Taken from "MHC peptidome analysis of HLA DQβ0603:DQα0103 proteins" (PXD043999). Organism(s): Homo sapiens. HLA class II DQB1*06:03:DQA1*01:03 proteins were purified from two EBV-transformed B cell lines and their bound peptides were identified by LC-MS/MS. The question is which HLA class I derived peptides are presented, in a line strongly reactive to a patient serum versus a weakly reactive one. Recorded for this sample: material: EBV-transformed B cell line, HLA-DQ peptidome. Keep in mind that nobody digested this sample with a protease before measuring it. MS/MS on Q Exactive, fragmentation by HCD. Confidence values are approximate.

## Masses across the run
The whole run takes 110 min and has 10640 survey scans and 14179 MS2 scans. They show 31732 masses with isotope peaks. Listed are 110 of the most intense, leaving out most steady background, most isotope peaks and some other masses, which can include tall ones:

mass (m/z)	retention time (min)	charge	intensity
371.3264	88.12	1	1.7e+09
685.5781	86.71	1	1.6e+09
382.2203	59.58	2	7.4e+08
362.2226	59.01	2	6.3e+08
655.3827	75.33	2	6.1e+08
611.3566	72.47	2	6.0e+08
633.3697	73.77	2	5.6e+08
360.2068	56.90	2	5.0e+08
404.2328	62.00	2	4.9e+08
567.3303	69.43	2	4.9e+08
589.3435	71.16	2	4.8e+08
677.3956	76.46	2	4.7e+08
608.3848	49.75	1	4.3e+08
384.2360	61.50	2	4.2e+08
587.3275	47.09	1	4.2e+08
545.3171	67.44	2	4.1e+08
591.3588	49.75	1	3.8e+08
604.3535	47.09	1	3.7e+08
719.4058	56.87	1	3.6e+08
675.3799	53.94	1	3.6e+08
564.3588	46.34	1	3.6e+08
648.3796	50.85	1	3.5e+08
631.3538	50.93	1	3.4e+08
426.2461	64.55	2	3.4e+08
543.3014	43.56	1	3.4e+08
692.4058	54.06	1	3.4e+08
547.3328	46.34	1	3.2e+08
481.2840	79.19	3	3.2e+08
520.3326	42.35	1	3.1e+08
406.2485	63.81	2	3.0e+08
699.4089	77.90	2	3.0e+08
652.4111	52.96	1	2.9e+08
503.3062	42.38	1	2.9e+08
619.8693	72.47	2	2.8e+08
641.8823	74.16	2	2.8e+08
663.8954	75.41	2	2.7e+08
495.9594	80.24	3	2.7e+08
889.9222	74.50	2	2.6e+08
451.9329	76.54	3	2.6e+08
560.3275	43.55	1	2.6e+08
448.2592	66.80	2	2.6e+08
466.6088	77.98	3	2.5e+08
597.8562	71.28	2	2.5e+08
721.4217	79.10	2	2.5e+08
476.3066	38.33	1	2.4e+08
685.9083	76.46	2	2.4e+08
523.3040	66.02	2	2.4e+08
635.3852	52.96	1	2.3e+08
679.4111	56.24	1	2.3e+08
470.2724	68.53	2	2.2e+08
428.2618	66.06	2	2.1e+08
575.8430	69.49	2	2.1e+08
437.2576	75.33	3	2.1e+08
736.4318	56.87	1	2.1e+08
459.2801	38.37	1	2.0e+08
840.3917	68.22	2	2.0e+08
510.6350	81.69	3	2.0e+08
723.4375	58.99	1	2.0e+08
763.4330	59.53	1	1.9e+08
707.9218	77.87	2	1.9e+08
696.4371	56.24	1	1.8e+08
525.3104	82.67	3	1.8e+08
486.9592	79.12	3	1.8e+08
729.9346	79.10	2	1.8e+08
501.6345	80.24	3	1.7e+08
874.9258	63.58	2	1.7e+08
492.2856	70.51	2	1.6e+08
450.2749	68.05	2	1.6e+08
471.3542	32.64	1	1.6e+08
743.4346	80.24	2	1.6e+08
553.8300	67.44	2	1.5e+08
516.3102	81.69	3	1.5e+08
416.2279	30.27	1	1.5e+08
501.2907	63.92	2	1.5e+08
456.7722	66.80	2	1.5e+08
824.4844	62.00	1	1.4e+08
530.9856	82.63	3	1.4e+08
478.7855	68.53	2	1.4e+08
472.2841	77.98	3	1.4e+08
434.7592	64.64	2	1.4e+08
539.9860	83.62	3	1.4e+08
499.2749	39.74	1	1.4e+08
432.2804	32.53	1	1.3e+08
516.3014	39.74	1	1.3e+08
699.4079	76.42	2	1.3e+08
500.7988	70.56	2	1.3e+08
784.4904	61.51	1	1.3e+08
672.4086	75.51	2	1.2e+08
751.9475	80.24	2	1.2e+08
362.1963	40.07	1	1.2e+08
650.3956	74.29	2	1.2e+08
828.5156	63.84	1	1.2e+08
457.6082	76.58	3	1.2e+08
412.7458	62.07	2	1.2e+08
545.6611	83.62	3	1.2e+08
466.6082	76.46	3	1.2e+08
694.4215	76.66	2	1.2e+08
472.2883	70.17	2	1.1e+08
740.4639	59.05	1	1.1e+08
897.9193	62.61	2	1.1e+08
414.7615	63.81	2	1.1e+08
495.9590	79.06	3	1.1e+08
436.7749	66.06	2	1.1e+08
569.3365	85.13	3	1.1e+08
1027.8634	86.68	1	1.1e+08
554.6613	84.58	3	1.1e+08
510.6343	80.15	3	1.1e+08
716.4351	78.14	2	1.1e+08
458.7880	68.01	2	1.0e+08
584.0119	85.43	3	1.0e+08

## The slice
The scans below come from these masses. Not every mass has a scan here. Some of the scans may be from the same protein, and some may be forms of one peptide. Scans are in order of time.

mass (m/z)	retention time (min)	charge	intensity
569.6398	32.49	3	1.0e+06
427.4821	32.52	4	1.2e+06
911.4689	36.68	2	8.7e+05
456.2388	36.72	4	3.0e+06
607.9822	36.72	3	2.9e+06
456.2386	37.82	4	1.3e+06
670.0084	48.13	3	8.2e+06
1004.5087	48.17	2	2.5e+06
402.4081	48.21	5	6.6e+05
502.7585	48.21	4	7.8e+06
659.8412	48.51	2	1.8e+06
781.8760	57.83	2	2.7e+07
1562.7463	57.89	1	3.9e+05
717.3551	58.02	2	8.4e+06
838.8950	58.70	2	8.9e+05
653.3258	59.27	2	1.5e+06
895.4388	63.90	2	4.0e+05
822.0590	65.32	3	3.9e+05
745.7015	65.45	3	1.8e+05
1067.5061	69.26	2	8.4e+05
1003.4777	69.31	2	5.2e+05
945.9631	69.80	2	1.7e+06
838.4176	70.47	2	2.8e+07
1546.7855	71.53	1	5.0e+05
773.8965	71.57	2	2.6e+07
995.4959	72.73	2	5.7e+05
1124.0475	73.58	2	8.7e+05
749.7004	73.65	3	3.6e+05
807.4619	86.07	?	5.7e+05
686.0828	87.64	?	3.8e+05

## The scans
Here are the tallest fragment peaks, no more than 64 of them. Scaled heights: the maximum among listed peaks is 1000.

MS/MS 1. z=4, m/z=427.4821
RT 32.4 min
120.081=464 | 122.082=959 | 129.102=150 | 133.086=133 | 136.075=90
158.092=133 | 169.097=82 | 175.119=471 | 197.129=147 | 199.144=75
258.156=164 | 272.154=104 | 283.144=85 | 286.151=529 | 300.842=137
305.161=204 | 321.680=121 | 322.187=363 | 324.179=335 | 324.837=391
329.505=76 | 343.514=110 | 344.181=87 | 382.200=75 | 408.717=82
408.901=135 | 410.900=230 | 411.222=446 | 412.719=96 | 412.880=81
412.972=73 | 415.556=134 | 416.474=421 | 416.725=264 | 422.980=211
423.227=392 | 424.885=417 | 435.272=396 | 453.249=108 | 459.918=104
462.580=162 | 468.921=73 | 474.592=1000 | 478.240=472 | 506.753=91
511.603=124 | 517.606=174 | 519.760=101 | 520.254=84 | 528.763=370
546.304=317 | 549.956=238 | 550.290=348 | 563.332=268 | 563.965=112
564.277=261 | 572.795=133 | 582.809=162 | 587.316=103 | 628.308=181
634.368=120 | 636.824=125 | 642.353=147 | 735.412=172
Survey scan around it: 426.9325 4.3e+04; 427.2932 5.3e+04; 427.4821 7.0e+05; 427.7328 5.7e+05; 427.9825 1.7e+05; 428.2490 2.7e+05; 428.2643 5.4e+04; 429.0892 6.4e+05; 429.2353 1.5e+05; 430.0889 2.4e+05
What each peak is:
120.08  immonium F
158.09  y(1)-NH3
175.12  y(1)
258.16  a(2)
272.15  b(4)++
286.15  b(2)
305.16  y(2)-NH3
322.19  y(2)
324.84  b(8)+++
382.20  b(10)+++
422.98  precursor-H2O++++
423.23  precursor-NH3++++
424.89  b(11)+++
435.27  y(3)
462.58  b(12)+++
474.59  y(12)+++
478.24  b(8)-NH3++
511.60  b(13)+++
517.61  y(13)+++
528.76  b(9)-NH3++
546.30  y(4)-NH3
563.33  y(4)
564.28  b(10)-NH3++
572.80  b(10)++
582.81  y(10)++
628.31  b(11)-NH3++
634.37  y(5)
636.82  b(11)++
735.41  y(6)
Possible sequences: {"RETRSARDTAQIFR": "99%"}

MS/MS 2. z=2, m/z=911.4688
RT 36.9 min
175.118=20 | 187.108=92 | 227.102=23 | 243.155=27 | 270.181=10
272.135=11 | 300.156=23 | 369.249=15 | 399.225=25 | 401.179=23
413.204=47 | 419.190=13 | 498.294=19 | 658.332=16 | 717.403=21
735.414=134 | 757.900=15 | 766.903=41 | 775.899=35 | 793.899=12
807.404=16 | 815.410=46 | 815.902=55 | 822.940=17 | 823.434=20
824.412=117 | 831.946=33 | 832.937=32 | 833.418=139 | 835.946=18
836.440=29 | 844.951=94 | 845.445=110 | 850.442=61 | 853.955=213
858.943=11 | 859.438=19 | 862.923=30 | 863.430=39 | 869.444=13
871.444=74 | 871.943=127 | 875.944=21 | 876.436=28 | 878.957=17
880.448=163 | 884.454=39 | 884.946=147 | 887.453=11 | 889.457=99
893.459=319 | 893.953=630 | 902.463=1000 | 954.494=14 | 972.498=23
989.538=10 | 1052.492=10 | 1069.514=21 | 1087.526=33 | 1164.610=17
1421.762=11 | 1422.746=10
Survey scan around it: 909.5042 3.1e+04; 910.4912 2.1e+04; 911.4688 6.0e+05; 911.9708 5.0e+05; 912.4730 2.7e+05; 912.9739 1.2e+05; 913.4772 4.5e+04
Against scan 1, the neutral mass is about 115.02 Da heavier. The peaks in common include scan 1's y(1) and y(6). Shifted by that mass: that scan's b(2) to 401.18 (b(3) here).
What each peak is:
175.12  y(1)
272.14  b(2)
401.18  b(3)
658.33  b(5)
717.40  y(6)-H2O
735.41  y(6)
766.90  y(13)-H2O++
775.90  y(13)++
815.41  b(14)-H2O++
815.90  b(14)-NH3++
824.41  b(14)++
833.42  y(7)-NH3
844.95  y(14)-H2O++
845.45  y(14)-NH3++
850.44  y(7)
853.96  y(14)++
902.46  precursor-H2O++
954.49  b(8)-H2O
972.50  b(8)
1069.51  b(9)-H2O
1087.53  b(9)
1164.61  y(10)
1421.76  y(12)
Possible sequences: {"DRETRSARDTAQIFR": "99%"}

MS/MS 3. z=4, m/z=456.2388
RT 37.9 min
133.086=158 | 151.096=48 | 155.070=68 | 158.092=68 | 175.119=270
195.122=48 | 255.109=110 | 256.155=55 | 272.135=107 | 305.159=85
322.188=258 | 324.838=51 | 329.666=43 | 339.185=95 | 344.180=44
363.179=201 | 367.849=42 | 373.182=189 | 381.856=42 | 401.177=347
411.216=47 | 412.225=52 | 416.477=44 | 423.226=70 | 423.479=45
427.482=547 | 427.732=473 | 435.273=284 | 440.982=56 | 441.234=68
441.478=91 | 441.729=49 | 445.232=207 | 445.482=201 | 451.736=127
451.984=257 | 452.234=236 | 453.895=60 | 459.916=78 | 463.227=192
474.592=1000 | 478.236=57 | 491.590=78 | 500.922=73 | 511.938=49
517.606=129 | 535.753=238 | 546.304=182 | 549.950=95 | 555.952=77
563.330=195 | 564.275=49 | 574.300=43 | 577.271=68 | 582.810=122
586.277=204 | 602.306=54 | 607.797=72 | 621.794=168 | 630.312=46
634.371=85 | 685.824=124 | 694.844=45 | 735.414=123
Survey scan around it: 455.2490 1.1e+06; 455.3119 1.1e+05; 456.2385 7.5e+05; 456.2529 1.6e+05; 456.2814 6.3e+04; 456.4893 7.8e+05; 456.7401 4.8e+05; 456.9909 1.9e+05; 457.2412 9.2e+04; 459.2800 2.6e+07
Same neutral mass as scan 2, at another charge. The peaks in common include scan 2's b(2), b(3), y(1) and y(6).
What each peak is:
158.09  y(1)-NH3
175.12  y(1)
255.11  b(2)-NH3
272.14  b(2)
305.16  y(2)-NH3
322.19  y(2)
324.84  b(8)+++
329.67  b(5)++
363.18  b(9)+++
373.18  b(6)++
401.18  b(3)
427.48  y(14)++++
427.73  y(14)++++ iso1
435.27  y(3)
451.74  precursor-H2O++++
451.98  precursor-NH3++++
452.23  precursor-NH3++++ iso1
463.23  b(12)+++
474.59  y(12)+++
478.24  b(8)-NH3++
500.92  b(13)+++
517.61  y(13)+++
535.75  b(9)-NH3++
546.30  y(4)-NH3
549.95  b(14)+++
563.33  y(4)
574.30  y(10)-NH3++
582.81  y(10)++
586.28  b(10)-NH3++
621.79  b(11)-NH3++
630.31  b(11)++
634.37  y(5)
685.82  b(12)-NH3++
735.41  y(6)
Possible sequences: {"DRETRSARDTAQIFR": "99%"}

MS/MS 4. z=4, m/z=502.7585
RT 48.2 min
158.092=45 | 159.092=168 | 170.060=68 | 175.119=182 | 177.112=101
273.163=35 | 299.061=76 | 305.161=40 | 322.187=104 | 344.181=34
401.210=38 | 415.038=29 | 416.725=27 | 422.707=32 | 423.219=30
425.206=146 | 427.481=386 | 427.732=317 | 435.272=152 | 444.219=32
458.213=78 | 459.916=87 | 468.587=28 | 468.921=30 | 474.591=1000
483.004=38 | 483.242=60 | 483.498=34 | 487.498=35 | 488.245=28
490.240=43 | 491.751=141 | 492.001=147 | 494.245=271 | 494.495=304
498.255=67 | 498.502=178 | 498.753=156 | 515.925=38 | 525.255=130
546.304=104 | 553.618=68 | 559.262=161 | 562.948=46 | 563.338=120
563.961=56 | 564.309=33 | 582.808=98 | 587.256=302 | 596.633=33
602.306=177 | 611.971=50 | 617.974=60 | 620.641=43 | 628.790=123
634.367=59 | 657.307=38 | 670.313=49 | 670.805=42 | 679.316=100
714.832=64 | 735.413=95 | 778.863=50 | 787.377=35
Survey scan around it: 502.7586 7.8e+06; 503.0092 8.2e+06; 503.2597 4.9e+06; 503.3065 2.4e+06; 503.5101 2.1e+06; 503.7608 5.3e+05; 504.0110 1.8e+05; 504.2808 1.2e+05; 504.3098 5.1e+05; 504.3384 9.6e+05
Relative to scan 3, this peptide measures about 186.08 Da heavier. The peaks in common include that scan's y(1), y(2), y(3), y(5), y(6), y(10)++, y(12)+++ and y(14)++++. Moved by the same mass, divided by the ion's charge: scan 3's b(2) to 458.21 (b(3) here), b(3) to 587.26 (b(4) here), b(5)++ to 422.71 (b(6)++ here), b(9)+++ to 425.21 (b(10)+++ here), b(12)+++ to 525.26 (b(13)+++ here).
What each peak is:
158.09  y(1)-NH3
159.09  immonium W
175.12  y(1)
305.16  y(2)-NH3
322.19  y(2)
422.71  b(6)++
425.21  b(10)+++
427.48  y(14)++++
427.73  y(14)++++ iso1
435.27  y(3)
444.22  ARDT internal
458.21  b(3)
474.59  y(12)+++
498.26  precursor-H2O++++
498.50  precursor-NH3++++
498.75  precursor-NH3++++ iso1
525.26  b(13)+++
546.30  y(4)-NH3
559.26  a(4)
562.95  b(14)+++
582.81  y(10)++
587.26  b(4)
611.97  b(15)+++
628.79  b(10)-NH3++
634.37  y(5)
679.32  b(11)-NH3++
714.83  b(12)-NH3++
735.41  y(6)
778.86  b(13)-NH3++
787.38  b(13)++
Possible sequences: {"WDRETRSARDTAQIFR": "99%"}

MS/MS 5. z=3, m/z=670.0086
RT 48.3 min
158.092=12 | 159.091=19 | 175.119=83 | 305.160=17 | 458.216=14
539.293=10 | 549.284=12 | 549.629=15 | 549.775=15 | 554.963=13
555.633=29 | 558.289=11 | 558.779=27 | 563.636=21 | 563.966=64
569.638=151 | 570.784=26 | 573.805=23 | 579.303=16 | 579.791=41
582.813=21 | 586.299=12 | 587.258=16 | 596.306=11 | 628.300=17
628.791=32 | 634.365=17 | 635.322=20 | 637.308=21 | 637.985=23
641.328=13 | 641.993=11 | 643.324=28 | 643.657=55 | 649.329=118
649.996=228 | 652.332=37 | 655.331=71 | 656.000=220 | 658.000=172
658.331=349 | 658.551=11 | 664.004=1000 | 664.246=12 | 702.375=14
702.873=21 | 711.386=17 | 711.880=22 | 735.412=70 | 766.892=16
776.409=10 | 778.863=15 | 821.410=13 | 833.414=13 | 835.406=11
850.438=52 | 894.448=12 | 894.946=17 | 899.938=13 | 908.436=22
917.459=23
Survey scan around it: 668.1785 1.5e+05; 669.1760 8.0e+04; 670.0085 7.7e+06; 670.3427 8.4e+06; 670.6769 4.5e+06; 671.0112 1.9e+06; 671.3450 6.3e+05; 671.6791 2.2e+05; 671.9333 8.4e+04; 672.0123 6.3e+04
The same neutral mass as scan 4, in a different charge state and at about the same time. Shared peaks include scan 4's b(3), b(4), y(1), y(5), y(6) and y(10)++.
What each peak is:
158.09  y(1)-NH3
159.09  immonium W
175.12  y(1)
305.16  y(2)-NH3
458.22  b(3)
539.29  y(9)++
569.64  y(14)+++
570.78  b(9)-H2O++
573.81  y(10)-H2O++
579.79  b(9)++
582.81  y(10)++
587.26  b(4)
628.30  b(10)-H2O++
628.79  b(10)-NH3++
634.37  y(5)
637.31  b(10)++
664.00  precursor-H2O+++
702.38  y(12)-H2O++
702.87  y(12)-NH3++
711.39  y(12)++
735.41  y(6)
766.89  y(13)-H2O++
778.86  b(13)-NH3++
833.41  y(7)-NH3
835.41  b(14)-NH3++
850.44  y(7)
908.44  b(15)-H2O++
917.46  b(15)++
Possible sequences: {"WDRETRSARDTAQIFR": "99%"}

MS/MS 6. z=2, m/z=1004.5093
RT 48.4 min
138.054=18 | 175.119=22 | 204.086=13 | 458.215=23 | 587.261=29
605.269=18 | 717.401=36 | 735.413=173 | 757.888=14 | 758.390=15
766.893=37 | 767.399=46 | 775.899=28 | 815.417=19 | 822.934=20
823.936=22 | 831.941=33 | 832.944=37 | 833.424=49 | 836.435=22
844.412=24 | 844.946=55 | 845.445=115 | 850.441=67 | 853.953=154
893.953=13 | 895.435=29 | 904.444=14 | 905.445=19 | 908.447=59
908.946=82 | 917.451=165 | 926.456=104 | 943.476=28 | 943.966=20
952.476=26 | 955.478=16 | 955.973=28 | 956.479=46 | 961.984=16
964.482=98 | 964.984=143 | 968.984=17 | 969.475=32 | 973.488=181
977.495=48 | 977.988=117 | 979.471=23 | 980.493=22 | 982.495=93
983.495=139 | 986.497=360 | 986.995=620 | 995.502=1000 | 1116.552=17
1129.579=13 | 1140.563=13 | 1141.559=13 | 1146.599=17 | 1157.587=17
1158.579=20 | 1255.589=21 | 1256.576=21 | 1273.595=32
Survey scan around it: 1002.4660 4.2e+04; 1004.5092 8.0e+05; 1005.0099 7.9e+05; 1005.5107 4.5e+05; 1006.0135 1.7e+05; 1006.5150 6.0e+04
The same neutral mass as scan 5, at another charge and at about the same time. The peaks in common include that scan's b(3), b(4), b(15)++, y(1), y(6) and y(7).
What each peak is:
175.12  y(1)
458.22  b(3)
587.26  b(4)
717.40  y(6)-H2O
735.41  y(6)
766.89  y(13)-H2O++
767.40  y(13)-NH3++
775.90  y(13)++
833.42  y(7)-NH3
844.41  b(6)
844.95  y(14)-H2O++
845.45  y(14)-NH3++
850.44  y(7)
853.95  y(14)++
908.45  b(15)-H2O++
908.95  b(15)-NH3++
917.45  b(15)++
995.50  precursor-H2O++
1140.56  b(9)-H2O
1141.56  b(9)-NH3
1146.60  y(10)-H2O
1158.58  b(9)
1255.59  b(10)-H2O
1256.58  b(10)-NH3
1273.60  b(10)
Possible sequences: {"WDRETRSARDTAQIFR": "90%"}

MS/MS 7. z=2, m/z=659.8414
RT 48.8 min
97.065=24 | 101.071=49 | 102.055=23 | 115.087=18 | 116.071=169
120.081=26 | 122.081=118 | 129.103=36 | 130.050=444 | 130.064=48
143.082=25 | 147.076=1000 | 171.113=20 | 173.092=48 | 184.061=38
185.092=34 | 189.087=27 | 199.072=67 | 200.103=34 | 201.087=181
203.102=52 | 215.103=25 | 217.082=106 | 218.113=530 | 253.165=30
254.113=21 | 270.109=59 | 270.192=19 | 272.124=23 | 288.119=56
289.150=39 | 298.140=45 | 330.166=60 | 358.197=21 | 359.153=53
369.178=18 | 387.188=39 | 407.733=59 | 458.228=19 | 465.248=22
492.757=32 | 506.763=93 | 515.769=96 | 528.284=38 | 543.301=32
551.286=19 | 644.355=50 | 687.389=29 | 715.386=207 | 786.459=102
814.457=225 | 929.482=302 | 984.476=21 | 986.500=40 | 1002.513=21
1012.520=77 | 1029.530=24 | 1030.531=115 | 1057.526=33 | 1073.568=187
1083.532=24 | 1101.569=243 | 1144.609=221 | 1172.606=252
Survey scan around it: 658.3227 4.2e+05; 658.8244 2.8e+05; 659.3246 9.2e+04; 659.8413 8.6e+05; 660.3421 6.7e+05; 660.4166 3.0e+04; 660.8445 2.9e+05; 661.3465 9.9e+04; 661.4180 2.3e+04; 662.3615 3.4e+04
What each peak is:
101.07  immonium Q
115.09  AA-CO internal
130.05  y(1)-NH3
143.08  AA internal
147.08  y(1)
171.11  AV internal
173.09  TA internal
189.09  DT-CO internal
199.07  DT-H2O internal
200.10  y(2)-H2O
201.09  y(2)-NH3
215.10  VD internal
217.08  DT internal
218.11  y(2)
253.17  b(2)-NH3
270.11  DTA-H2O internal
270.19  b(2)
272.12  y(3)-NH3
288.12  DTA internal
289.15  y(3)
358.20  b(6)++
359.15  DTAA internal
387.19  TAVD internal
407.73  b(7)++
465.25  b(8)++
506.76  b(9)-H2O++
515.77  b(9)++
543.30  b(4)
551.29  b(10)++
644.36  b(5)
687.39  a(6)
715.39  b(6)
786.46  a(7)
814.46  b(7)
929.48  b(8)
1012.52  b(9)-H2O
1030.53  b(9)
1073.57  a(10)
1101.57  b(10)
1144.61  a(11)
1172.61  b(11)
Possible sequences: {"LRSWTAVDTAAQ": "99%"}

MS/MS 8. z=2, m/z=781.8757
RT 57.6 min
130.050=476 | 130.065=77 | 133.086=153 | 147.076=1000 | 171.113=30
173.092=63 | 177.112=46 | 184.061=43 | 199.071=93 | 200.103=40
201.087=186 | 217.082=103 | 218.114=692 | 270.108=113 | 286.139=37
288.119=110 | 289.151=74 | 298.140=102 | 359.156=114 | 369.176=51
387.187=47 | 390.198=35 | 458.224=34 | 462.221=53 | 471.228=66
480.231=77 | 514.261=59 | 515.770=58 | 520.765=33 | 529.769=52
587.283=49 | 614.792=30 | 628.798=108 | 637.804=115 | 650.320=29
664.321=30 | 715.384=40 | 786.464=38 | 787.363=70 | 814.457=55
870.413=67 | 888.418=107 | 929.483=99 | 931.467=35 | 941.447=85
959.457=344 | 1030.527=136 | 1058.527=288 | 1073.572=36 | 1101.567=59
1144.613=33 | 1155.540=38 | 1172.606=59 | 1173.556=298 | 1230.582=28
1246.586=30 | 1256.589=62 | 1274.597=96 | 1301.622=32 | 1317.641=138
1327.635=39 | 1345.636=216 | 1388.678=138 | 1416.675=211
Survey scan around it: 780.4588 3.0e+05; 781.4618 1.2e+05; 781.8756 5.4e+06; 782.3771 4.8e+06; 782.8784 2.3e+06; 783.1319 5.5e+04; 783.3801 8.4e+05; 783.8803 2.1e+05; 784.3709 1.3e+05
Compared with scan 7, the neutral mass is about 244.07 Da heavier. Recurring here: that scan's y(1), y(2) and y(3). Moved by the same mass, divided by the ion's charge: scan 7's b(2) to 514.26 (b(4) here), b(5) to 888.42 (b(7) here), b(6) to 959.46 (b(8) here), b(6)++ to 480.23 (b(8)++ here), b(7) to 1058.53 (b(9) here).
What each peak is:
130.05  y(1)-NH3
147.08  y(1)
171.11  AV internal
173.09  TA internal
200.10  y(2)-H2O
201.09  y(2)-NH3
217.08  a(2)
218.11  y(2)
270.11  DTA-H2O internal
286.14  AVD internal
288.12  DTA internal
289.15  y(3)
359.16  DTAA internal
387.19  TAVD internal
390.20  y(4)
471.23  b(8)-H2O++
480.23  b(8)++
514.26  b(4)
520.77  b(9)-H2O++
529.77  b(9)++
587.28  b(10)++
628.80  b(11)-H2O++
637.80  b(11)++
664.32  b(12)-H2O++
870.41  b(7)-H2O
888.42  b(7)
931.47  a(8)
941.45  b(8)-H2O
959.46  b(8)
1030.53  a(9)
1058.53  b(9)
1155.54  b(10)-H2O
1173.56  b(10)
1256.59  b(11)-H2O
1274.60  b(11)
1317.64  a(12)
1327.64  b(12)-H2O
1345.64  b(12)
1388.68  a(13)
1416.68  b(13)
Possible sequences: {"EDLRSWTAVDTAAQ": "99%"}

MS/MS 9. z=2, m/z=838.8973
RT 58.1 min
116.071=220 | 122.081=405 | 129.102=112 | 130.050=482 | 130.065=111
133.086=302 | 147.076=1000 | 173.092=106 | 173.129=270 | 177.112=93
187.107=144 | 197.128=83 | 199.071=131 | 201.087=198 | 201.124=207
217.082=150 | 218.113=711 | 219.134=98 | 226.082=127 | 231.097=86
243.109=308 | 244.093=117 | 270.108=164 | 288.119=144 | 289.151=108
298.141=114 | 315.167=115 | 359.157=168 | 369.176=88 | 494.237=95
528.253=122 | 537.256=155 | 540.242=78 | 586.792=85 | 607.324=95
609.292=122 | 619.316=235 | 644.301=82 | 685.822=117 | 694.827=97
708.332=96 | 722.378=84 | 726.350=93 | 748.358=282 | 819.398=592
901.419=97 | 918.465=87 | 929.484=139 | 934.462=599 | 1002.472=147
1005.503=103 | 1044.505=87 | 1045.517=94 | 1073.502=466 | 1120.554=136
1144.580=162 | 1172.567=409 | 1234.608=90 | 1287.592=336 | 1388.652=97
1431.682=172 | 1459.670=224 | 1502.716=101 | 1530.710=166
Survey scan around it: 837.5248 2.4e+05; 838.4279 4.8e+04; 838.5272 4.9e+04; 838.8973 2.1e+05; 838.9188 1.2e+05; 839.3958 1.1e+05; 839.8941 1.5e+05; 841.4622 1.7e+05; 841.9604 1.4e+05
Against scan 8, this peptide measures about 114.04 Da heavier. Recurring here: scan 8's y(1), y(2) and y(3). Shifted by that mass, divided by the ion's charge: that scan's b(7) to 1002.47 (b(8) here), b(8) to 1073.50 (b(9) here), b(8)++ to 537.26 (b(9)++ here), b(9) to 1172.57 (b(10) here), b(9)++ to 586.79 (b(10)++ here).
What each peak is:
130.05  y(1)-NH3
147.08  y(1)
173.09  TA internal
199.07  DT-H2O internal
201.09  y(2)-NH3
217.08  DT internal
218.11  y(2)
226.08  b(2)-H2O
244.09  b(2)
270.11  DTA-H2O internal
288.12  DTA internal
289.15  y(3)
359.16  DTAA internal
528.25  b(9)-H2O++
537.26  b(9)++
586.79  b(10)++
644.30  b(11)++
685.82  b(12)-H2O++
694.83  b(12)++
901.42  b(7)
1002.47  b(8)
1073.50  b(9)
1144.58  a(10)
1172.57  b(10)
1287.59  b(11)
1388.65  b(12)
1431.68  a(13)
1459.67  b(13)
1502.72  a(14)
1530.71  b(14)
Possible sequences: {"NEDLRSWTAVDTAAQ": "99%"}

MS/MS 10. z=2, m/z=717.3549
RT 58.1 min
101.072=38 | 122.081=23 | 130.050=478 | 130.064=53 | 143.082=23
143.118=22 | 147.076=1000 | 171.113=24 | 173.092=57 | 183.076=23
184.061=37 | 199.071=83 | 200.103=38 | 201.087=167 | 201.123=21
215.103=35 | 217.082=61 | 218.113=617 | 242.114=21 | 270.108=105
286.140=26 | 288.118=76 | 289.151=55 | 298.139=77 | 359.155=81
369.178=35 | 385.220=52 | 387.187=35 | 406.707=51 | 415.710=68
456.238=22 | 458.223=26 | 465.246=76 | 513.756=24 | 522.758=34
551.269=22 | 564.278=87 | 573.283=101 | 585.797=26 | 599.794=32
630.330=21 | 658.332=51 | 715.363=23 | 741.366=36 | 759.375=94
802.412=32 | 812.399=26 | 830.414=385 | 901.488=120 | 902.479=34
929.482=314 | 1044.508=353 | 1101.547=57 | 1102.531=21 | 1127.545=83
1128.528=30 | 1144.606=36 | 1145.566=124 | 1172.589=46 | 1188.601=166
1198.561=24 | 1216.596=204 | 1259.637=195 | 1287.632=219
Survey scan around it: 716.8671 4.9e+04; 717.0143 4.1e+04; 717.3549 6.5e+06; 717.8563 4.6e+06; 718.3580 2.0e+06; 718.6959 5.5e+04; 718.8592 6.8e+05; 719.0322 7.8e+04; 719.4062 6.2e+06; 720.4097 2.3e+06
Against scan 7, the neutral mass is about 115.03 Da heavier. Shared peaks include that scan's y(1), y(2) and y(3). Shifted by that mass, divided by the ion's charge: scan 7's b(2) to 385.22 (b(3) here), b(4) to 658.33 (b(5) here), b(5) to 759.38 (b(6) here), b(6) to 830.41 (b(7) here), b(6)++ to 415.71 (b(7)++ here).
What each peak is:
101.07  immonium Q
130.05  y(1)-NH3
143.08  AA internal
143.12  AV-CO internal
147.08  y(1)
171.11  AV internal
173.09  TA internal
199.07  DT-H2O internal
200.10  y(2)-H2O
201.09  y(2)-NH3
201.12  a(2)
215.10  VD internal
217.08  DT internal
218.11  y(2)
270.11  DTA-H2O internal
286.14  AVD internal
288.12  DTA internal
289.15  y(3)
359.16  DTAA internal
385.22  b(3)
387.19  TAVD internal
406.71  b(7)-H2O++
415.71  b(7)++
456.24  b(8)-H2O++
465.25  b(8)++
513.76  b(9)-H2O++
522.76  b(9)++
564.28  b(10)-H2O++
573.28  b(10)++
599.79  b(11)-H2O++
658.33  b(5)
741.37  b(6)-H2O
759.38  b(6)
812.40  b(7)-H2O
830.41  b(7)
901.49  a(8)
929.48  b(8)
1044.51  b(9)
1127.55  b(10)-H2O
1128.53  b(10)-NH3
1145.57  b(10)
1188.60  a(11)
1216.60  b(11)
1259.64  a(12)
1287.63  b(12)
Possible sequences: {"DLRSWTAVDTAAQ": "99%"}

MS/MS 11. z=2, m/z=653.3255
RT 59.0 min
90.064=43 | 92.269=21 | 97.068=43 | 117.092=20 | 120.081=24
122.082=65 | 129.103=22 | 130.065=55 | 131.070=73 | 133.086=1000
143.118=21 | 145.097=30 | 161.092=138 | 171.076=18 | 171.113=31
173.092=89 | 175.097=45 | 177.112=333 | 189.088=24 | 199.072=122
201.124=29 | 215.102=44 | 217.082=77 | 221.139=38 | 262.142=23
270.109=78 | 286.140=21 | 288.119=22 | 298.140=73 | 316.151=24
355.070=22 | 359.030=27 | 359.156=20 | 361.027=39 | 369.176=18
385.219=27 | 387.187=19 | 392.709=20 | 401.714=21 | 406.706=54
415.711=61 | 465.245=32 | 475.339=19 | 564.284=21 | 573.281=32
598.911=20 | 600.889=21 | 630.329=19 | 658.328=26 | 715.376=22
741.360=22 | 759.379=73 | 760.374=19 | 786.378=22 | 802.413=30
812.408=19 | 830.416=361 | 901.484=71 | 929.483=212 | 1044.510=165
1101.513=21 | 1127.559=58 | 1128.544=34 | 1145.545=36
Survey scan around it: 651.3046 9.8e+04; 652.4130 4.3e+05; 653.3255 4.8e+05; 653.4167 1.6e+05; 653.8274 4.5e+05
Compared with scan 10, this peptide measures about 128.06 Da lighter. Recurring here: that scan's b(5), b(6), b(7), b(7)++, b(8), b(8)++, b(9) and b(10)++. Moved by the same mass: scan 10's y(3) to 161.09 (y(2) here).
What each peak is:
161.09  y(2)
201.12  a(2)
262.14  y(3)
270.11  DTA-H2O internal
286.14  AVD internal
288.12  DTA internal
298.14  VDT-H2O internal
316.15  VDT internal
359.16  y(4)-H2O
385.22  b(3)
387.19  TAVD internal
406.71  b(7)-H2O++
415.71  b(7)++
465.25  b(8)++
573.28  b(10)++
658.33  b(5)
759.38  b(6)
812.41  b(7)-H2O
830.42  b(7)
901.48  a(8)
929.48  b(8)
1044.51  b(9)
Possible sequences: {"DLRSWTAVDTAA": "99%"}

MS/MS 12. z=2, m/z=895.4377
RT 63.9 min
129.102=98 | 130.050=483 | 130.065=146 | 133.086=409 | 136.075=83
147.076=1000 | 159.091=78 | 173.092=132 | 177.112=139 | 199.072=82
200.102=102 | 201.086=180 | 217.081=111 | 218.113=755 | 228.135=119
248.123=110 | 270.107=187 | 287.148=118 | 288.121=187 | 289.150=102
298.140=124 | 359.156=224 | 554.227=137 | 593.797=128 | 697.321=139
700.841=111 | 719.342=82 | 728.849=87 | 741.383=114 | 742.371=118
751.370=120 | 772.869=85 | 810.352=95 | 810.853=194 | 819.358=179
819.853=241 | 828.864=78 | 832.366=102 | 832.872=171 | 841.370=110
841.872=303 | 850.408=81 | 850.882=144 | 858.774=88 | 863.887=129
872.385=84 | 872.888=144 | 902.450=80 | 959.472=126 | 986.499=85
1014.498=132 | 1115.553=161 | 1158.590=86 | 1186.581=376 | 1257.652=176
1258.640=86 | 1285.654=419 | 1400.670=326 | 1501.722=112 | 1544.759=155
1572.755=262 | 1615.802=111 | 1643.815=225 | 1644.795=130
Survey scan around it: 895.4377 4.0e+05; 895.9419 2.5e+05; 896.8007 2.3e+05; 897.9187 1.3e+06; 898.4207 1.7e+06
Compared with scan 9, the neutral mass is about 113.08 Da heavier. The peaks in common include scan 9's y(1), y(2) and y(3). Moved by the same mass, divided by the ion's charge: scan 9's b(7) to 1014.50 (b(8) here), b(8) to 1115.55 (b(9) here), b(9) to 1186.58 (b(10) here), b(9)++ to 593.80 (b(10)++ here), b(10) to 1285.65 (b(11) here).
What each peak is:
130.05  y(1)-NH3
147.08  y(1)
159.09  immonium W
173.09  TA internal
199.07  DT-H2O internal
200.10  y(2)-H2O
201.09  y(2)-NH3
217.08  DT internal
218.11  y(2)
228.14  b(2)
270.11  DTA-H2O internal
288.12  DTA internal
289.15  y(3)
359.16  DTAA internal
593.80  b(10)++
700.84  b(12)++
741.38  b(6)
742.37  b(13)-H2O++
751.37  b(13)++
772.87  y(14)-H2O++
986.50  a(8)
1014.50  b(8)
1115.55  b(9)
1158.59  a(10)
1186.58  b(10)
1257.65  a(11)
1285.65  b(11)
1400.67  b(12)
1501.72  b(13)
1544.76  a(14)
1572.76  b(14)
1615.80  a(15)
1643.82  b(15)
Possible sequences: {"LNEDLRSWTAVDTAAQ": "99%"}

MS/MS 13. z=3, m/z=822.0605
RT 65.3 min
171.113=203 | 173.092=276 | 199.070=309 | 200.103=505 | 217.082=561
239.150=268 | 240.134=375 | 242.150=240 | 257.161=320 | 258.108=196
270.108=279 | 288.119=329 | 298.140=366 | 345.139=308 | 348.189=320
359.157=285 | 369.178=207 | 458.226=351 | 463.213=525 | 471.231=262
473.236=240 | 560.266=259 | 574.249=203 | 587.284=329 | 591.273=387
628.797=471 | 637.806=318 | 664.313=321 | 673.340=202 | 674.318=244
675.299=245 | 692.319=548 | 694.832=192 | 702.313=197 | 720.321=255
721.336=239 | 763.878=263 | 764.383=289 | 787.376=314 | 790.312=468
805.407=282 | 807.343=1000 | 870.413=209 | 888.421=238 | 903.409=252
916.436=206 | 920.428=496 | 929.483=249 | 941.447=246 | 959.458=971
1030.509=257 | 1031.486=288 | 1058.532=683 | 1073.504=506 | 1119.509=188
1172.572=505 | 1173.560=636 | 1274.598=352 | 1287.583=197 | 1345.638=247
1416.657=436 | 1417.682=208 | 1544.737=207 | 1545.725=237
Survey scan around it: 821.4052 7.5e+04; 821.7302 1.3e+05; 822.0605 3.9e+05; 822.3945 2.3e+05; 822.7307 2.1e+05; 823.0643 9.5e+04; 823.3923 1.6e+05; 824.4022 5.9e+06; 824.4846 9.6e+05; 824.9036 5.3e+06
Against scan 8, the neutral mass is about 901.42 Da heavier. Shared peaks include that scan's b(8), b(9), b(10), b(10)++, b(11), b(11)++, b(12) and b(13).
What each peak is:
171.11  AV internal
173.09  TA internal
200.10  AQ internal
217.08  a(2)
242.15  QI internal
257.16  QK internal
258.11  EQ internal
270.11  DTA-H2O internal
288.12  DTA internal
345.14  SEQ internal
359.16  DTAA internal
458.23  QISE internal
463.21  y(4)
471.23  b(8)-H2O++
473.24  SEQK internal
560.27  y(10)++
574.25  y(5)-NH3
587.28  b(10)++
591.27  y(5)
628.80  b(11)-H2O++
637.81  b(11)++
664.31  b(12)-H2O++
694.83  y(13)-H2O++
702.31  y(6)-H2O
720.32  y(6)
763.88  b(14)-H2O++
764.38  b(14)-H2O++ iso1
787.38  b(6)
790.31  y(7)-NH3
807.34  y(7)
870.41  b(7)-H2O
888.42  b(7)
903.41  y(8)-NH3
920.43  y(8)
941.45  b(8)-H2O
959.46  b(8)
1058.53  b(9)
1119.51  y(10)
1172.57  y(11)-H2O
1173.56  b(10)
1274.60  b(11)
1345.64  b(12)
1416.66  b(13)
1544.74  b(14)
Possible sequences: {"EDLRSWTAVDTAAQISEQKSND": "99%"}

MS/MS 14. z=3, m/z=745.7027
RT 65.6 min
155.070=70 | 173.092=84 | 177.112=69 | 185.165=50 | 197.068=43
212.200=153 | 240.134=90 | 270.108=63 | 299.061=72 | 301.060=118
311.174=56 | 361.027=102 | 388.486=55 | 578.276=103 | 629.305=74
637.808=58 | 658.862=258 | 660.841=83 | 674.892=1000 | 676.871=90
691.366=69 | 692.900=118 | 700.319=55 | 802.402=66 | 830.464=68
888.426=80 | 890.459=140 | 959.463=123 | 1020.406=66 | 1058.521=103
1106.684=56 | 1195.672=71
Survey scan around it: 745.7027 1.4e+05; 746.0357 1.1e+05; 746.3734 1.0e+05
Relative to scan 13, the neutral mass is about 229.07 Da lighter. Recurring here: that scan's b(7), b(8) and b(11)++. Shifted by that mass: that scan's y(7) to 578.28 (y(5) here), y(8) to 691.37 (y(6) here).
What each peak is:
173.09  y(3)-NH3++
578.28  y(5)
637.81  b(11)++
691.37  y(6)
802.40  y(7)-NH3
888.43  b(7)
890.46  y(8)
959.46  b(8)
Possible sequences: {"EDLRSWTAVDTAAQISEQKS": "90%"}

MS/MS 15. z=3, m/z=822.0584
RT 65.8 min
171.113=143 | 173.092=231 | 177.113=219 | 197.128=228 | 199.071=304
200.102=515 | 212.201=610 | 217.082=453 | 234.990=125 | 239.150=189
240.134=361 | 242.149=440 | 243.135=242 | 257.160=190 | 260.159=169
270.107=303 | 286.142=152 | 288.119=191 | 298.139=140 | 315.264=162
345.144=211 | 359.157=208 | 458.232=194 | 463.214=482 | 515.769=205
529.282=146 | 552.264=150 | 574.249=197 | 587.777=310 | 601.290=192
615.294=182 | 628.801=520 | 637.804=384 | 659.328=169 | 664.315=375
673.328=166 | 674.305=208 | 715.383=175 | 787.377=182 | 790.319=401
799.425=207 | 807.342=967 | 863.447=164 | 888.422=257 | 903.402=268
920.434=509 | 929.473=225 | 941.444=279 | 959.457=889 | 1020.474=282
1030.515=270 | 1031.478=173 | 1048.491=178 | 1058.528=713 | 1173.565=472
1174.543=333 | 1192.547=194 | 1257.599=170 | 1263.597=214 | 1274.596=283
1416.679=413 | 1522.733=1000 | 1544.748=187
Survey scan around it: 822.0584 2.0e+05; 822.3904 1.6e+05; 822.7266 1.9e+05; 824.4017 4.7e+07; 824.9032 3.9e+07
Same precursor as scan 13. The peaks in common include that scan's b(10), b(11), b(11)++, b(13), b(14), y(4), y(7) and y(8).
What each peak is:
171.11  AV internal
173.09  TA internal
200.10  AQ internal
217.08  a(2)
242.15  QI internal
257.16  QK internal
270.11  DTA-H2O internal
286.14  AVD internal
288.12  DTA internal
345.14  SEQ internal
359.16  DTAA internal
463.21  y(4)
574.25  y(5)-NH3
601.29  b(5)
628.80  b(11)-H2O++
637.80  b(11)++
664.32  b(12)-H2O++
673.33  b(12)++
787.38  b(6)
790.32  y(7)-NH3
807.34  y(7)
888.42  b(7)
903.40  y(8)-NH3
920.43  y(8)
941.44  b(8)-H2O
959.46  b(8)
1031.48  y(9)-NH3
1048.49  y(9)
1058.53  b(9)
1173.57  b(10)
1274.60  b(11)
1416.68  b(13)
1544.75  b(14)
Possible sequences: {"EDLRSWTAVDTAAQISEQKSND": "99%"}

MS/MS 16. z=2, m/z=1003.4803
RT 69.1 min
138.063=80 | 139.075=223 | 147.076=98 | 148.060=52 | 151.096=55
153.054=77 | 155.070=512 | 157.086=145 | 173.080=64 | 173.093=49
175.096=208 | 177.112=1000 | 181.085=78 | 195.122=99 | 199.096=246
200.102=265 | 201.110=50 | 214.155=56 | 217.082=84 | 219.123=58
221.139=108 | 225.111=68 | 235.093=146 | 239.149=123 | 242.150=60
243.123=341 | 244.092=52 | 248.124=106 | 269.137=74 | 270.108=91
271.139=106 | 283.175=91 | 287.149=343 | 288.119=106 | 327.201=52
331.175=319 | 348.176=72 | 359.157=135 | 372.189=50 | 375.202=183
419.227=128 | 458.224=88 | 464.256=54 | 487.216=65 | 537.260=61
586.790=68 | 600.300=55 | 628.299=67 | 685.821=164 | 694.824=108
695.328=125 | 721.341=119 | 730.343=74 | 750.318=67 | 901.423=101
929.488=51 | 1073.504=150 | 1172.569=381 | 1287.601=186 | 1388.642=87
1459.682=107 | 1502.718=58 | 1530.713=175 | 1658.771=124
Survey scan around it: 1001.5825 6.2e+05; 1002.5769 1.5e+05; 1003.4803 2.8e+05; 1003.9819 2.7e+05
Compared with scan 9, this peptide measures about 329.17 Da heavier. Recurring here: scan 9's b(9)++, b(10), b(10)++, b(11), b(12), b(12)++, b(13) and b(14).
What each peak is:
148.06  y(1)
217.08  y(2)-H2O
235.09  y(2)
244.09  b(2)
270.11  DTA-H2O internal
271.14  AAQ internal
288.12  DTA internal
348.18  y(3)
359.16  DTAA internal
372.19  TAAQ internal
458.22  y(4)-H2O
537.26  b(9)++
586.79  b(10)++
600.30  y(6)-H2O
628.30  b(5)
685.82  b(12)-H2O++
694.82  b(12)++
695.33  b(12)++ iso1
721.34  b(13)-H2O++
730.34  b(13)++
901.42  b(7)
1073.50  b(9)
1172.57  b(10)
1287.60  b(11)
1388.64  b(12)
1459.68  b(13)
1502.72  a(14)
1530.71  b(14)
1658.77  b(15)
Possible sequences: {"NEDLRSWTAVDTAAQISE": "99%"}

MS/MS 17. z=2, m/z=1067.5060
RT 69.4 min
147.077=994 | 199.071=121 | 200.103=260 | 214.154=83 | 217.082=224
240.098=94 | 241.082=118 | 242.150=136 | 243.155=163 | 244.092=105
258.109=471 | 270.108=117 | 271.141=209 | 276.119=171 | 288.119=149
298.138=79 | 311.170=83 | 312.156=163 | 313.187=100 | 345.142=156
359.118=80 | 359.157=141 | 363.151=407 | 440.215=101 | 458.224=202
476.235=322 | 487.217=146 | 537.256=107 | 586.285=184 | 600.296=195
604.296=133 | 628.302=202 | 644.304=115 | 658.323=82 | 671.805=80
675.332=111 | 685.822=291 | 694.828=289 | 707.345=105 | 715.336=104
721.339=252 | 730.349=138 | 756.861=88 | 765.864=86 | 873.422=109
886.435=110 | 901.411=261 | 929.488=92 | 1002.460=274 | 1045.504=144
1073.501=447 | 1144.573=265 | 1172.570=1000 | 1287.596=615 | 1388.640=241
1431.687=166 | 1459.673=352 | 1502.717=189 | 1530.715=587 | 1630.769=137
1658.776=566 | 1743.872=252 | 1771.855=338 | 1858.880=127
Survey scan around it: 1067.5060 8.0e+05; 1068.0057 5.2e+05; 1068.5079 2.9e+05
Against scan 16, the neutral mass is about 128.05 Da heavier. Recurring here: scan 16's b(10), b(11), b(12), b(12)++, b(13), b(13)++, b(14) and b(15). Shifted by that mass: scan 16's y(1) to 276.12 (y(2) here), y(2) to 363.15 (y(3) here), y(3) to 476.24 (y(4) here).
What each peak is:
147.08  y(1)
199.07  DT-H2O internal
200.10  AQ internal
214.15  QI-CO internal
217.08  DT internal
242.15  QI internal
244.09  b(2)
258.11  y(2)-H2O
270.11  DTA-H2O internal
271.14  AAQ internal
276.12  y(2)
288.12  DTA internal
313.19  AQI internal
345.14  y(3)-H2O
359.12  b(3)
359.16  DTAA internal
363.15  y(3)
458.22  y(4)-H2O
476.24  y(4)
537.26  b(9)++
586.29  y(5)-H2O
604.30  y(5)
628.30  b(5)
644.30  b(11)++
675.33  y(6)
685.82  b(12)-H2O++
694.83  b(12)++
715.34  b(6)
721.34  b(13)-H2O++
730.35  b(13)++
756.86  b(14)-H2O++
765.86  b(14)++
873.42  a(7)
886.44  b(16)++
901.41  b(7)
1002.46  b(8)
1045.50  a(9)
1073.50  b(9)
1144.57  a(10)
1172.57  b(10)
1287.60  b(11)
1388.64  b(12)
1431.69  a(13)
1459.67  b(13)
1502.72  a(14)
1530.72  b(14)
1658.78  b(15)
1743.87  a(16)
1771.86  b(16)
1858.88  b(17)
Possible sequences: {"NEDLRSWTAVDTAAQISEQ": "99%"}

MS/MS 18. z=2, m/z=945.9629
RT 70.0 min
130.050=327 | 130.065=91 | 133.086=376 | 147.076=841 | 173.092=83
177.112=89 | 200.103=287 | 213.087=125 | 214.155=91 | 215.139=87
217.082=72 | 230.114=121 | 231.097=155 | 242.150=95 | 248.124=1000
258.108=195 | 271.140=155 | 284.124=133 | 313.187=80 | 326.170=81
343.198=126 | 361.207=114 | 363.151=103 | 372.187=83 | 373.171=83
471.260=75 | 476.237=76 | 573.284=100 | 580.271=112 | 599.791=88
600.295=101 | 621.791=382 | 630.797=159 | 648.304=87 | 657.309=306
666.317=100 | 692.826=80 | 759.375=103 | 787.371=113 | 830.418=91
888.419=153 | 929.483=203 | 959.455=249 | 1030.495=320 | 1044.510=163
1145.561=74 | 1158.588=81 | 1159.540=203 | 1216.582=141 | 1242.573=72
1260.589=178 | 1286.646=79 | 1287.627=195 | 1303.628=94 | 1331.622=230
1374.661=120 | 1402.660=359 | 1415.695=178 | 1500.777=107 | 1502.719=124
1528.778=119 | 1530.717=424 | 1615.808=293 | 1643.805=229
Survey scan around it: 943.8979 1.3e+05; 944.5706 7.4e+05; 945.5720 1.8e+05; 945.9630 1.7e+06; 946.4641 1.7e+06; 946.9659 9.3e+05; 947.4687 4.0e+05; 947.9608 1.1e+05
Compared with scan 17, this peptide measures about 243.09 Da lighter. Recurring here: that scan's y(1), y(3) and y(4). Shifted by that mass: that scan's b(8) to 759.38 (b(6) here), b(9) to 830.42 (b(7) here), b(10) to 929.48 (b(8) here), b(11) to 1044.51 (b(9) here), b(12) to 1145.56 (b(10) here).
What each peak is:
130.05  y(1)-NH3
147.08  y(1)
258.11  y(2)-H2O
271.14  AAQ internal
313.19  AQI internal
363.15  y(3)
372.19  TAAQ internal
476.24  y(4)
573.28  b(10)++
599.79  b(11)-H2O++
600.30  b(11)-NH3++
759.38  b(6)
830.42  b(7)
929.48  b(8)
1044.51  b(9)
1145.56  b(10)
1287.63  b(12)
1402.66  y(13)-NH3
1415.70  b(13)
1500.78  a(14)
1528.78  b(14)
1615.81  b(15)
Possible sequences: {"DLRSWTAVDTAAQISEQ": "99%"}

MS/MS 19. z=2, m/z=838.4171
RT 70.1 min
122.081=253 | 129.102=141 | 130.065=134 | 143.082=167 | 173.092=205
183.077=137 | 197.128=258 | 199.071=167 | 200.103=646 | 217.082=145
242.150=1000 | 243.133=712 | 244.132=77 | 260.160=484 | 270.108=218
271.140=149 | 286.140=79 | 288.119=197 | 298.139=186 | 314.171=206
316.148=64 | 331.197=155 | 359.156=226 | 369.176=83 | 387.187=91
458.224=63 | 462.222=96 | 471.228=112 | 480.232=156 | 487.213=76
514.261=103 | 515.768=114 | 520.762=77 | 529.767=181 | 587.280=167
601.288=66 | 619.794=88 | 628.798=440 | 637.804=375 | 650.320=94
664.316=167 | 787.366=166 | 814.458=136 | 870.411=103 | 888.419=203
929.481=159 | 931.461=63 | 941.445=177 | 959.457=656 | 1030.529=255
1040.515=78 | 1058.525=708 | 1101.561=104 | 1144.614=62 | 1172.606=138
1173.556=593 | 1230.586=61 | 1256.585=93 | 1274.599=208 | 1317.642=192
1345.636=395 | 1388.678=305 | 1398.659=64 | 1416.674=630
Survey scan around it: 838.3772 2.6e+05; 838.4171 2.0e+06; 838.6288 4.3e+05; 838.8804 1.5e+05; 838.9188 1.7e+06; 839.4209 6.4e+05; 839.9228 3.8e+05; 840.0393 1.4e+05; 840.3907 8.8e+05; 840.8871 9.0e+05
Against scan 8, this peptide measures about 113.08 Da heavier. Shared peaks include that scan's b(9), b(9)++, b(10), b(10)++, b(11), b(11)++, b(12) and b(13). Shifted by that mass: scan 8's y(1) to 260.16 (y(2) here), y(2) to 331.20 (y(3) here).
What each peak is:
143.08  AA internal
173.09  TA internal
200.10  AQ internal
217.08  a(2)
242.15  y(2)-H2O
243.13  y(2)-NH3
260.16  y(2)
270.11  DTA-H2O internal
271.14  AAQ internal
286.14  AVD internal
288.12  DTA internal
298.14  VDT-H2O internal
314.17  y(3)-NH3
316.15  VDT internal
331.20  y(3)
359.16  DTAA internal
387.19  TAVD internal
471.23  b(8)-H2O++
480.23  b(8)++
514.26  b(4)
520.76  b(9)-H2O++
529.77  b(9)++
587.28  b(10)++
601.29  b(5)
628.80  b(11)-H2O++
637.80  b(11)++
664.32  b(12)-H2O++
787.37  b(6)
870.41  b(7)-H2O
888.42  b(7)
931.46  a(8)
941.45  b(8)-H2O
959.46  b(8)
1030.53  a(9)
1040.52  b(9)-H2O
1058.53  b(9)
1173.56  b(10)
1256.59  b(11)-H2O
1274.60  b(11)
1317.64  a(12)
1345.64  b(12)
1388.68  a(13)
1398.66  b(13)-H2O
1416.67  b(13)
Possible sequences: {"EDLRSWTAVDTAAQI": "99%"}

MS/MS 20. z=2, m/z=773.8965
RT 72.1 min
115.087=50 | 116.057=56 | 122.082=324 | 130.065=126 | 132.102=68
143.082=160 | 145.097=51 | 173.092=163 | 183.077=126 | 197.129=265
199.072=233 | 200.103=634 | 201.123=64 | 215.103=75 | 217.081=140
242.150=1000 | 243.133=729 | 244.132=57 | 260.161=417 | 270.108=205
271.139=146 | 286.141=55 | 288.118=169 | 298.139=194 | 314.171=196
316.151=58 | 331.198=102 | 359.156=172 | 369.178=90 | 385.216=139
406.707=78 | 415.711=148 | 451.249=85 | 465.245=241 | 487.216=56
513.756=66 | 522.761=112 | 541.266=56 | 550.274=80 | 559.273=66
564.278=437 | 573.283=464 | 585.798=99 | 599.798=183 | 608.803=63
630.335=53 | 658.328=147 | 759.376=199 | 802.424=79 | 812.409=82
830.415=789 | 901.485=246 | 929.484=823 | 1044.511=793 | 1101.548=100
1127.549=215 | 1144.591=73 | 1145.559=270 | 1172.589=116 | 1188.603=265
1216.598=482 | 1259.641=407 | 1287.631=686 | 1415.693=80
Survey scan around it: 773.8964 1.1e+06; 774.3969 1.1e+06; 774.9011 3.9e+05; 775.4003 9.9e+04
Relative to scan 10, the neutral mass is about 113.08 Da heavier. Recurring here: that scan's b(8), b(8)++, b(9), b(9)++, b(10), b(10)++, b(11) and b(12). Shifted by that mass: scan 10's y(1) to 260.16 (y(2) here), y(2) to 331.20 (y(3) here).
What each peak is:
115.09  AA-CO internal
132.10  y(1)
143.08  AA internal
145.10  TA-CO internal
173.09  TA internal
199.07  DT-H2O internal
200.10  AQ internal
201.12  a(2)
215.10  VD internal
217.08  DT internal
242.15  y(2)-H2O
243.13  y(2)-NH3
260.16  y(2)
270.11  DTA-H2O internal
271.14  AAQ internal
286.14  AVD internal
288.12  DTA internal
298.14  VDT-H2O internal
314.17  y(3)-NH3
316.15  VDT internal
331.20  y(3)
359.16  DTAA internal
385.22  b(3)
406.71  b(7)-H2O++
415.71  b(7)++
465.25  b(8)++
513.76  b(9)-H2O++
522.76  b(9)++
564.28  b(10)-H2O++
573.28  b(10)++
599.80  b(11)-H2O++
608.80  b(11)++
630.34  a(5)
658.33  b(5)
759.38  b(6)
802.42  a(7)
812.41  b(7)-H2O
830.42  b(7)
901.49  a(8)
929.48  b(8)
1044.51  b(9)
1127.55  b(10)-H2O
1145.56  b(10)
1188.60  a(11)
1216.60  b(11)
1259.64  a(12)
1287.63  b(12)
1415.69  b(13)
Possible sequences: {"DLRSWTAVDTAAQI": "99%"}

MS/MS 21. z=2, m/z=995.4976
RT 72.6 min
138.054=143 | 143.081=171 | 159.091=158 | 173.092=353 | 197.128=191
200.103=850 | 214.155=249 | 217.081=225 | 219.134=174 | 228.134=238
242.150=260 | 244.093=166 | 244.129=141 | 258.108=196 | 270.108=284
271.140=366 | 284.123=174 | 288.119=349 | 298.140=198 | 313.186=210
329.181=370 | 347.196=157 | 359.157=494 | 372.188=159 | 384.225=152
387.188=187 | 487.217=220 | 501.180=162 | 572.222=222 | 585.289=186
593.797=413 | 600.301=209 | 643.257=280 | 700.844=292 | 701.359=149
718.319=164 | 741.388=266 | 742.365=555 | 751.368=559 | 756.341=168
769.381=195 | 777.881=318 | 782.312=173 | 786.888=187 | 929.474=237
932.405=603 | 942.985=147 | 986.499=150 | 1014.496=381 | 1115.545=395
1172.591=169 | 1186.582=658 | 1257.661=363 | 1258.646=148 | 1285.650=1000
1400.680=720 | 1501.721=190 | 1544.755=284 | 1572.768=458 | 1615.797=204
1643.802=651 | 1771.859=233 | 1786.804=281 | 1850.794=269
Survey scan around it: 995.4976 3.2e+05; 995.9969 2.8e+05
Against scan 12, the neutral mass is about 200.12 Da heavier. Recurring here: scan 12's b(10)++, b(11), b(12), b(12)++, b(13), b(13)++, b(14) and b(15). Shifted by that mass: scan 12's y(1) to 347.20 (y(3) here).
What each peak is:
143.08  AA internal
159.09  immonium W
173.09  TA internal
200.10  AQ internal
214.16  QI-CO internal
217.08  DT internal
219.13  y(2)
228.13  b(2)
242.15  QI internal
244.09  NE internal
244.13  TAA internal
270.11  DTA-H2O internal
271.14  AAQ internal
288.12  DTA internal
313.19  AQI internal
329.18  a(3)
347.20  y(3)
359.16  DTAA internal
372.19  TAAQ internal
384.23  AAQI internal
387.19  TAVD internal
585.29  b(5)
593.80  b(10)++
700.84  b(12)++
741.39  b(6)
742.37  b(13)-H2O++
751.37  b(13)++
777.88  b(14)-H2O++
786.89  b(14)++
942.99  b(17)++
986.50  precursor-H2O++
1014.50  b(8)
1115.55  b(9)
1186.58  b(10)
1257.66  a(11)
1285.65  b(11)
1400.68  b(12)
1501.72  b(13)
1572.77  b(14)
1615.80  y(15)-H2O
1643.80  b(15)
1771.86  b(16)
Possible sequences: {"LNEDLRSWTAVDTAAQIS": "99%"}

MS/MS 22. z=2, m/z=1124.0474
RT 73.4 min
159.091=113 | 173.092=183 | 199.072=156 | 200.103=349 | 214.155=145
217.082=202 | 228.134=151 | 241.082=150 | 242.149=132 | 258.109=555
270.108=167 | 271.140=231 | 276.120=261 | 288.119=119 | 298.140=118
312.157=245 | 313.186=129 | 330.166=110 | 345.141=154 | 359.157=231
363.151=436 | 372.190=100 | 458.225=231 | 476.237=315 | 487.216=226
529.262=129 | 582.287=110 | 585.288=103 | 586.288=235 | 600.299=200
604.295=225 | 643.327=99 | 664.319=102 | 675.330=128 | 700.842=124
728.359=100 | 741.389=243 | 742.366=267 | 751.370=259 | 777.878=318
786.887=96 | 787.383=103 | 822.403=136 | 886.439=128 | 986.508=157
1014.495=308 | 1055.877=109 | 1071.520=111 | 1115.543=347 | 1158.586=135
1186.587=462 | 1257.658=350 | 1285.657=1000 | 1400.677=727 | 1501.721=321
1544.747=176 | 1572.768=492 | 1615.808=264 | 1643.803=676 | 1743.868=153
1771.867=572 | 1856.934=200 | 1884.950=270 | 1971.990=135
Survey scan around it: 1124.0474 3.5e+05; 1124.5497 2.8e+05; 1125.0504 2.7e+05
Compared with scan 17, this peptide measures about 113.08 Da heavier. Recurring here: scan 17's y(2), y(3), y(4), y(5) and y(6). Shifted by that mass: that scan's b(5) to 741.39 (b(6) here), b(7) to 1014.50 (b(8) here), b(8) to 1115.54 (b(9) here), b(9) to 1186.59 (b(10) here), b(10) to 1285.66 (b(11) here).
What each peak is:
159.09  immonium W
173.09  TA internal
199.07  DT-H2O internal
200.10  AQ internal
214.16  QI-CO internal
217.08  DT internal
228.13  b(2)
242.15  QI internal
258.11  y(2)-H2O
270.11  DTA-H2O internal
271.14  AAQ internal
276.12  y(2)
288.12  DTA internal
312.16  ISE-H2O internal
313.19  AQI internal
330.17  ISE internal
345.14  y(3)-H2O
359.16  DTAA internal
363.15  y(3)
372.19  TAAQ internal
458.23  y(4)-H2O
476.24  y(4)
585.29  b(5)
586.29  y(5)-H2O
604.30  y(5)
643.33  b(11)++
675.33  y(6)
700.84  b(12)++
728.36  y(7)-H2O
741.39  b(6)
742.37  b(13)-H2O++
751.37  b(13)++
777.88  b(14)-H2O++
786.89  b(14)++
787.38  b(14)++ iso1
822.40  b(15)++
886.44  b(16)++
986.51  b(18)++
1014.50  b(8)
1115.54  b(9)
1158.59  a(10)
1186.59  b(10)
1257.66  a(11)
1285.66  b(11)
1400.68  b(12)
1501.72  b(13)
1572.77  b(14)
1615.81  a(15)
1643.80  b(15)
1743.87  a(16)
1771.87  b(16)
1884.95  b(17)
1971.99  b(18)
Possible sequences: {"LNEDLRSWTAVDTAAQISEQ": "99%"}

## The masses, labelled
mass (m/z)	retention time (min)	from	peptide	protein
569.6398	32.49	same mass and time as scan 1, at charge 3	RETRSARDTAQIFR	HLA-E
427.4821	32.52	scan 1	RETRSARDTAQIFR	HLA-E
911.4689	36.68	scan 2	DRETRSARDTAQIFR	HLA-E
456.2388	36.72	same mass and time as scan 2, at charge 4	DRETRSARDTAQIFR	HLA-E
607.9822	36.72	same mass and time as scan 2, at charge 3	DRETRSARDTAQIFR	HLA-E
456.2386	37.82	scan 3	DRETRSARDTAQIFR	HLA-E
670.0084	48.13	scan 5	WDRETRSARDTAQIFR	HLA-E
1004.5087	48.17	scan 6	WDRETRSARDTAQIFR	HLA-E
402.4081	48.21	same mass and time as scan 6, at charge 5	WDRETRSARDTAQIFR	HLA-E
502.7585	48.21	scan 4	WDRETRSARDTAQIFR	HLA-E
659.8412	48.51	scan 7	LRSWTAVDTAAQ	HLA-E
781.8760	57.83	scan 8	EDLRSWTAVDTAAQ	HLA-E
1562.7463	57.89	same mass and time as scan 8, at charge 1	EDLRSWTAVDTAAQ	HLA-E
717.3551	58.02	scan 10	DLRSWTAVDTAAQ	HLA-E
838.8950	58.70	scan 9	NEDLRSWTAVDTAAQ	HLA-E
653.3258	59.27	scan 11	DLRSWTAVDTAA	HLA-E
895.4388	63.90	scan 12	LNEDLRSWTAVDTAAQ	HLA-E
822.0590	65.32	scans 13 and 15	EDLRSWTAVDTAAQISEQKSND	HLA-E
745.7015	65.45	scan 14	EDLRSWTAVDTAAQISEQKS	HLA-E
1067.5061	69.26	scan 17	NEDLRSWTAVDTAAQISEQ	HLA-E
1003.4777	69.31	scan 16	NEDLRSWTAVDTAAQISE	HLA-E
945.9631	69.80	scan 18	DLRSWTAVDTAAQISEQ	HLA-E
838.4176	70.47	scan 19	EDLRSWTAVDTAAQI	HLA-E
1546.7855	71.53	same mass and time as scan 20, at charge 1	DLRSWTAVDTAAQI	HLA-E
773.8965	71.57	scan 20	DLRSWTAVDTAAQI	HLA-E
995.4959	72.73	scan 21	LNEDLRSWTAVDTAAQIS	HLA-E
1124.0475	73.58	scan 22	LNEDLRSWTAVDTAAQISEQ	HLA-E
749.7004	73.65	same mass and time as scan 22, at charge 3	LNEDLRSWTAVDTAAQISEQ	HLA-E
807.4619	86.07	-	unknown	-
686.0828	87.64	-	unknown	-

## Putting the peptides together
- Scans 1, 2, 3, 4, 5, 6, 7, 8, 9, 10, 11, 12, 13, 14, 15, 16, 17, 18, 19, 20, 21 and 22: 18 peptides of HLA class I histocompatibility antigen, alpha chain E (HLA-E, P13747). These scans cover residues 81-96 and 147-170 of its 358 residues.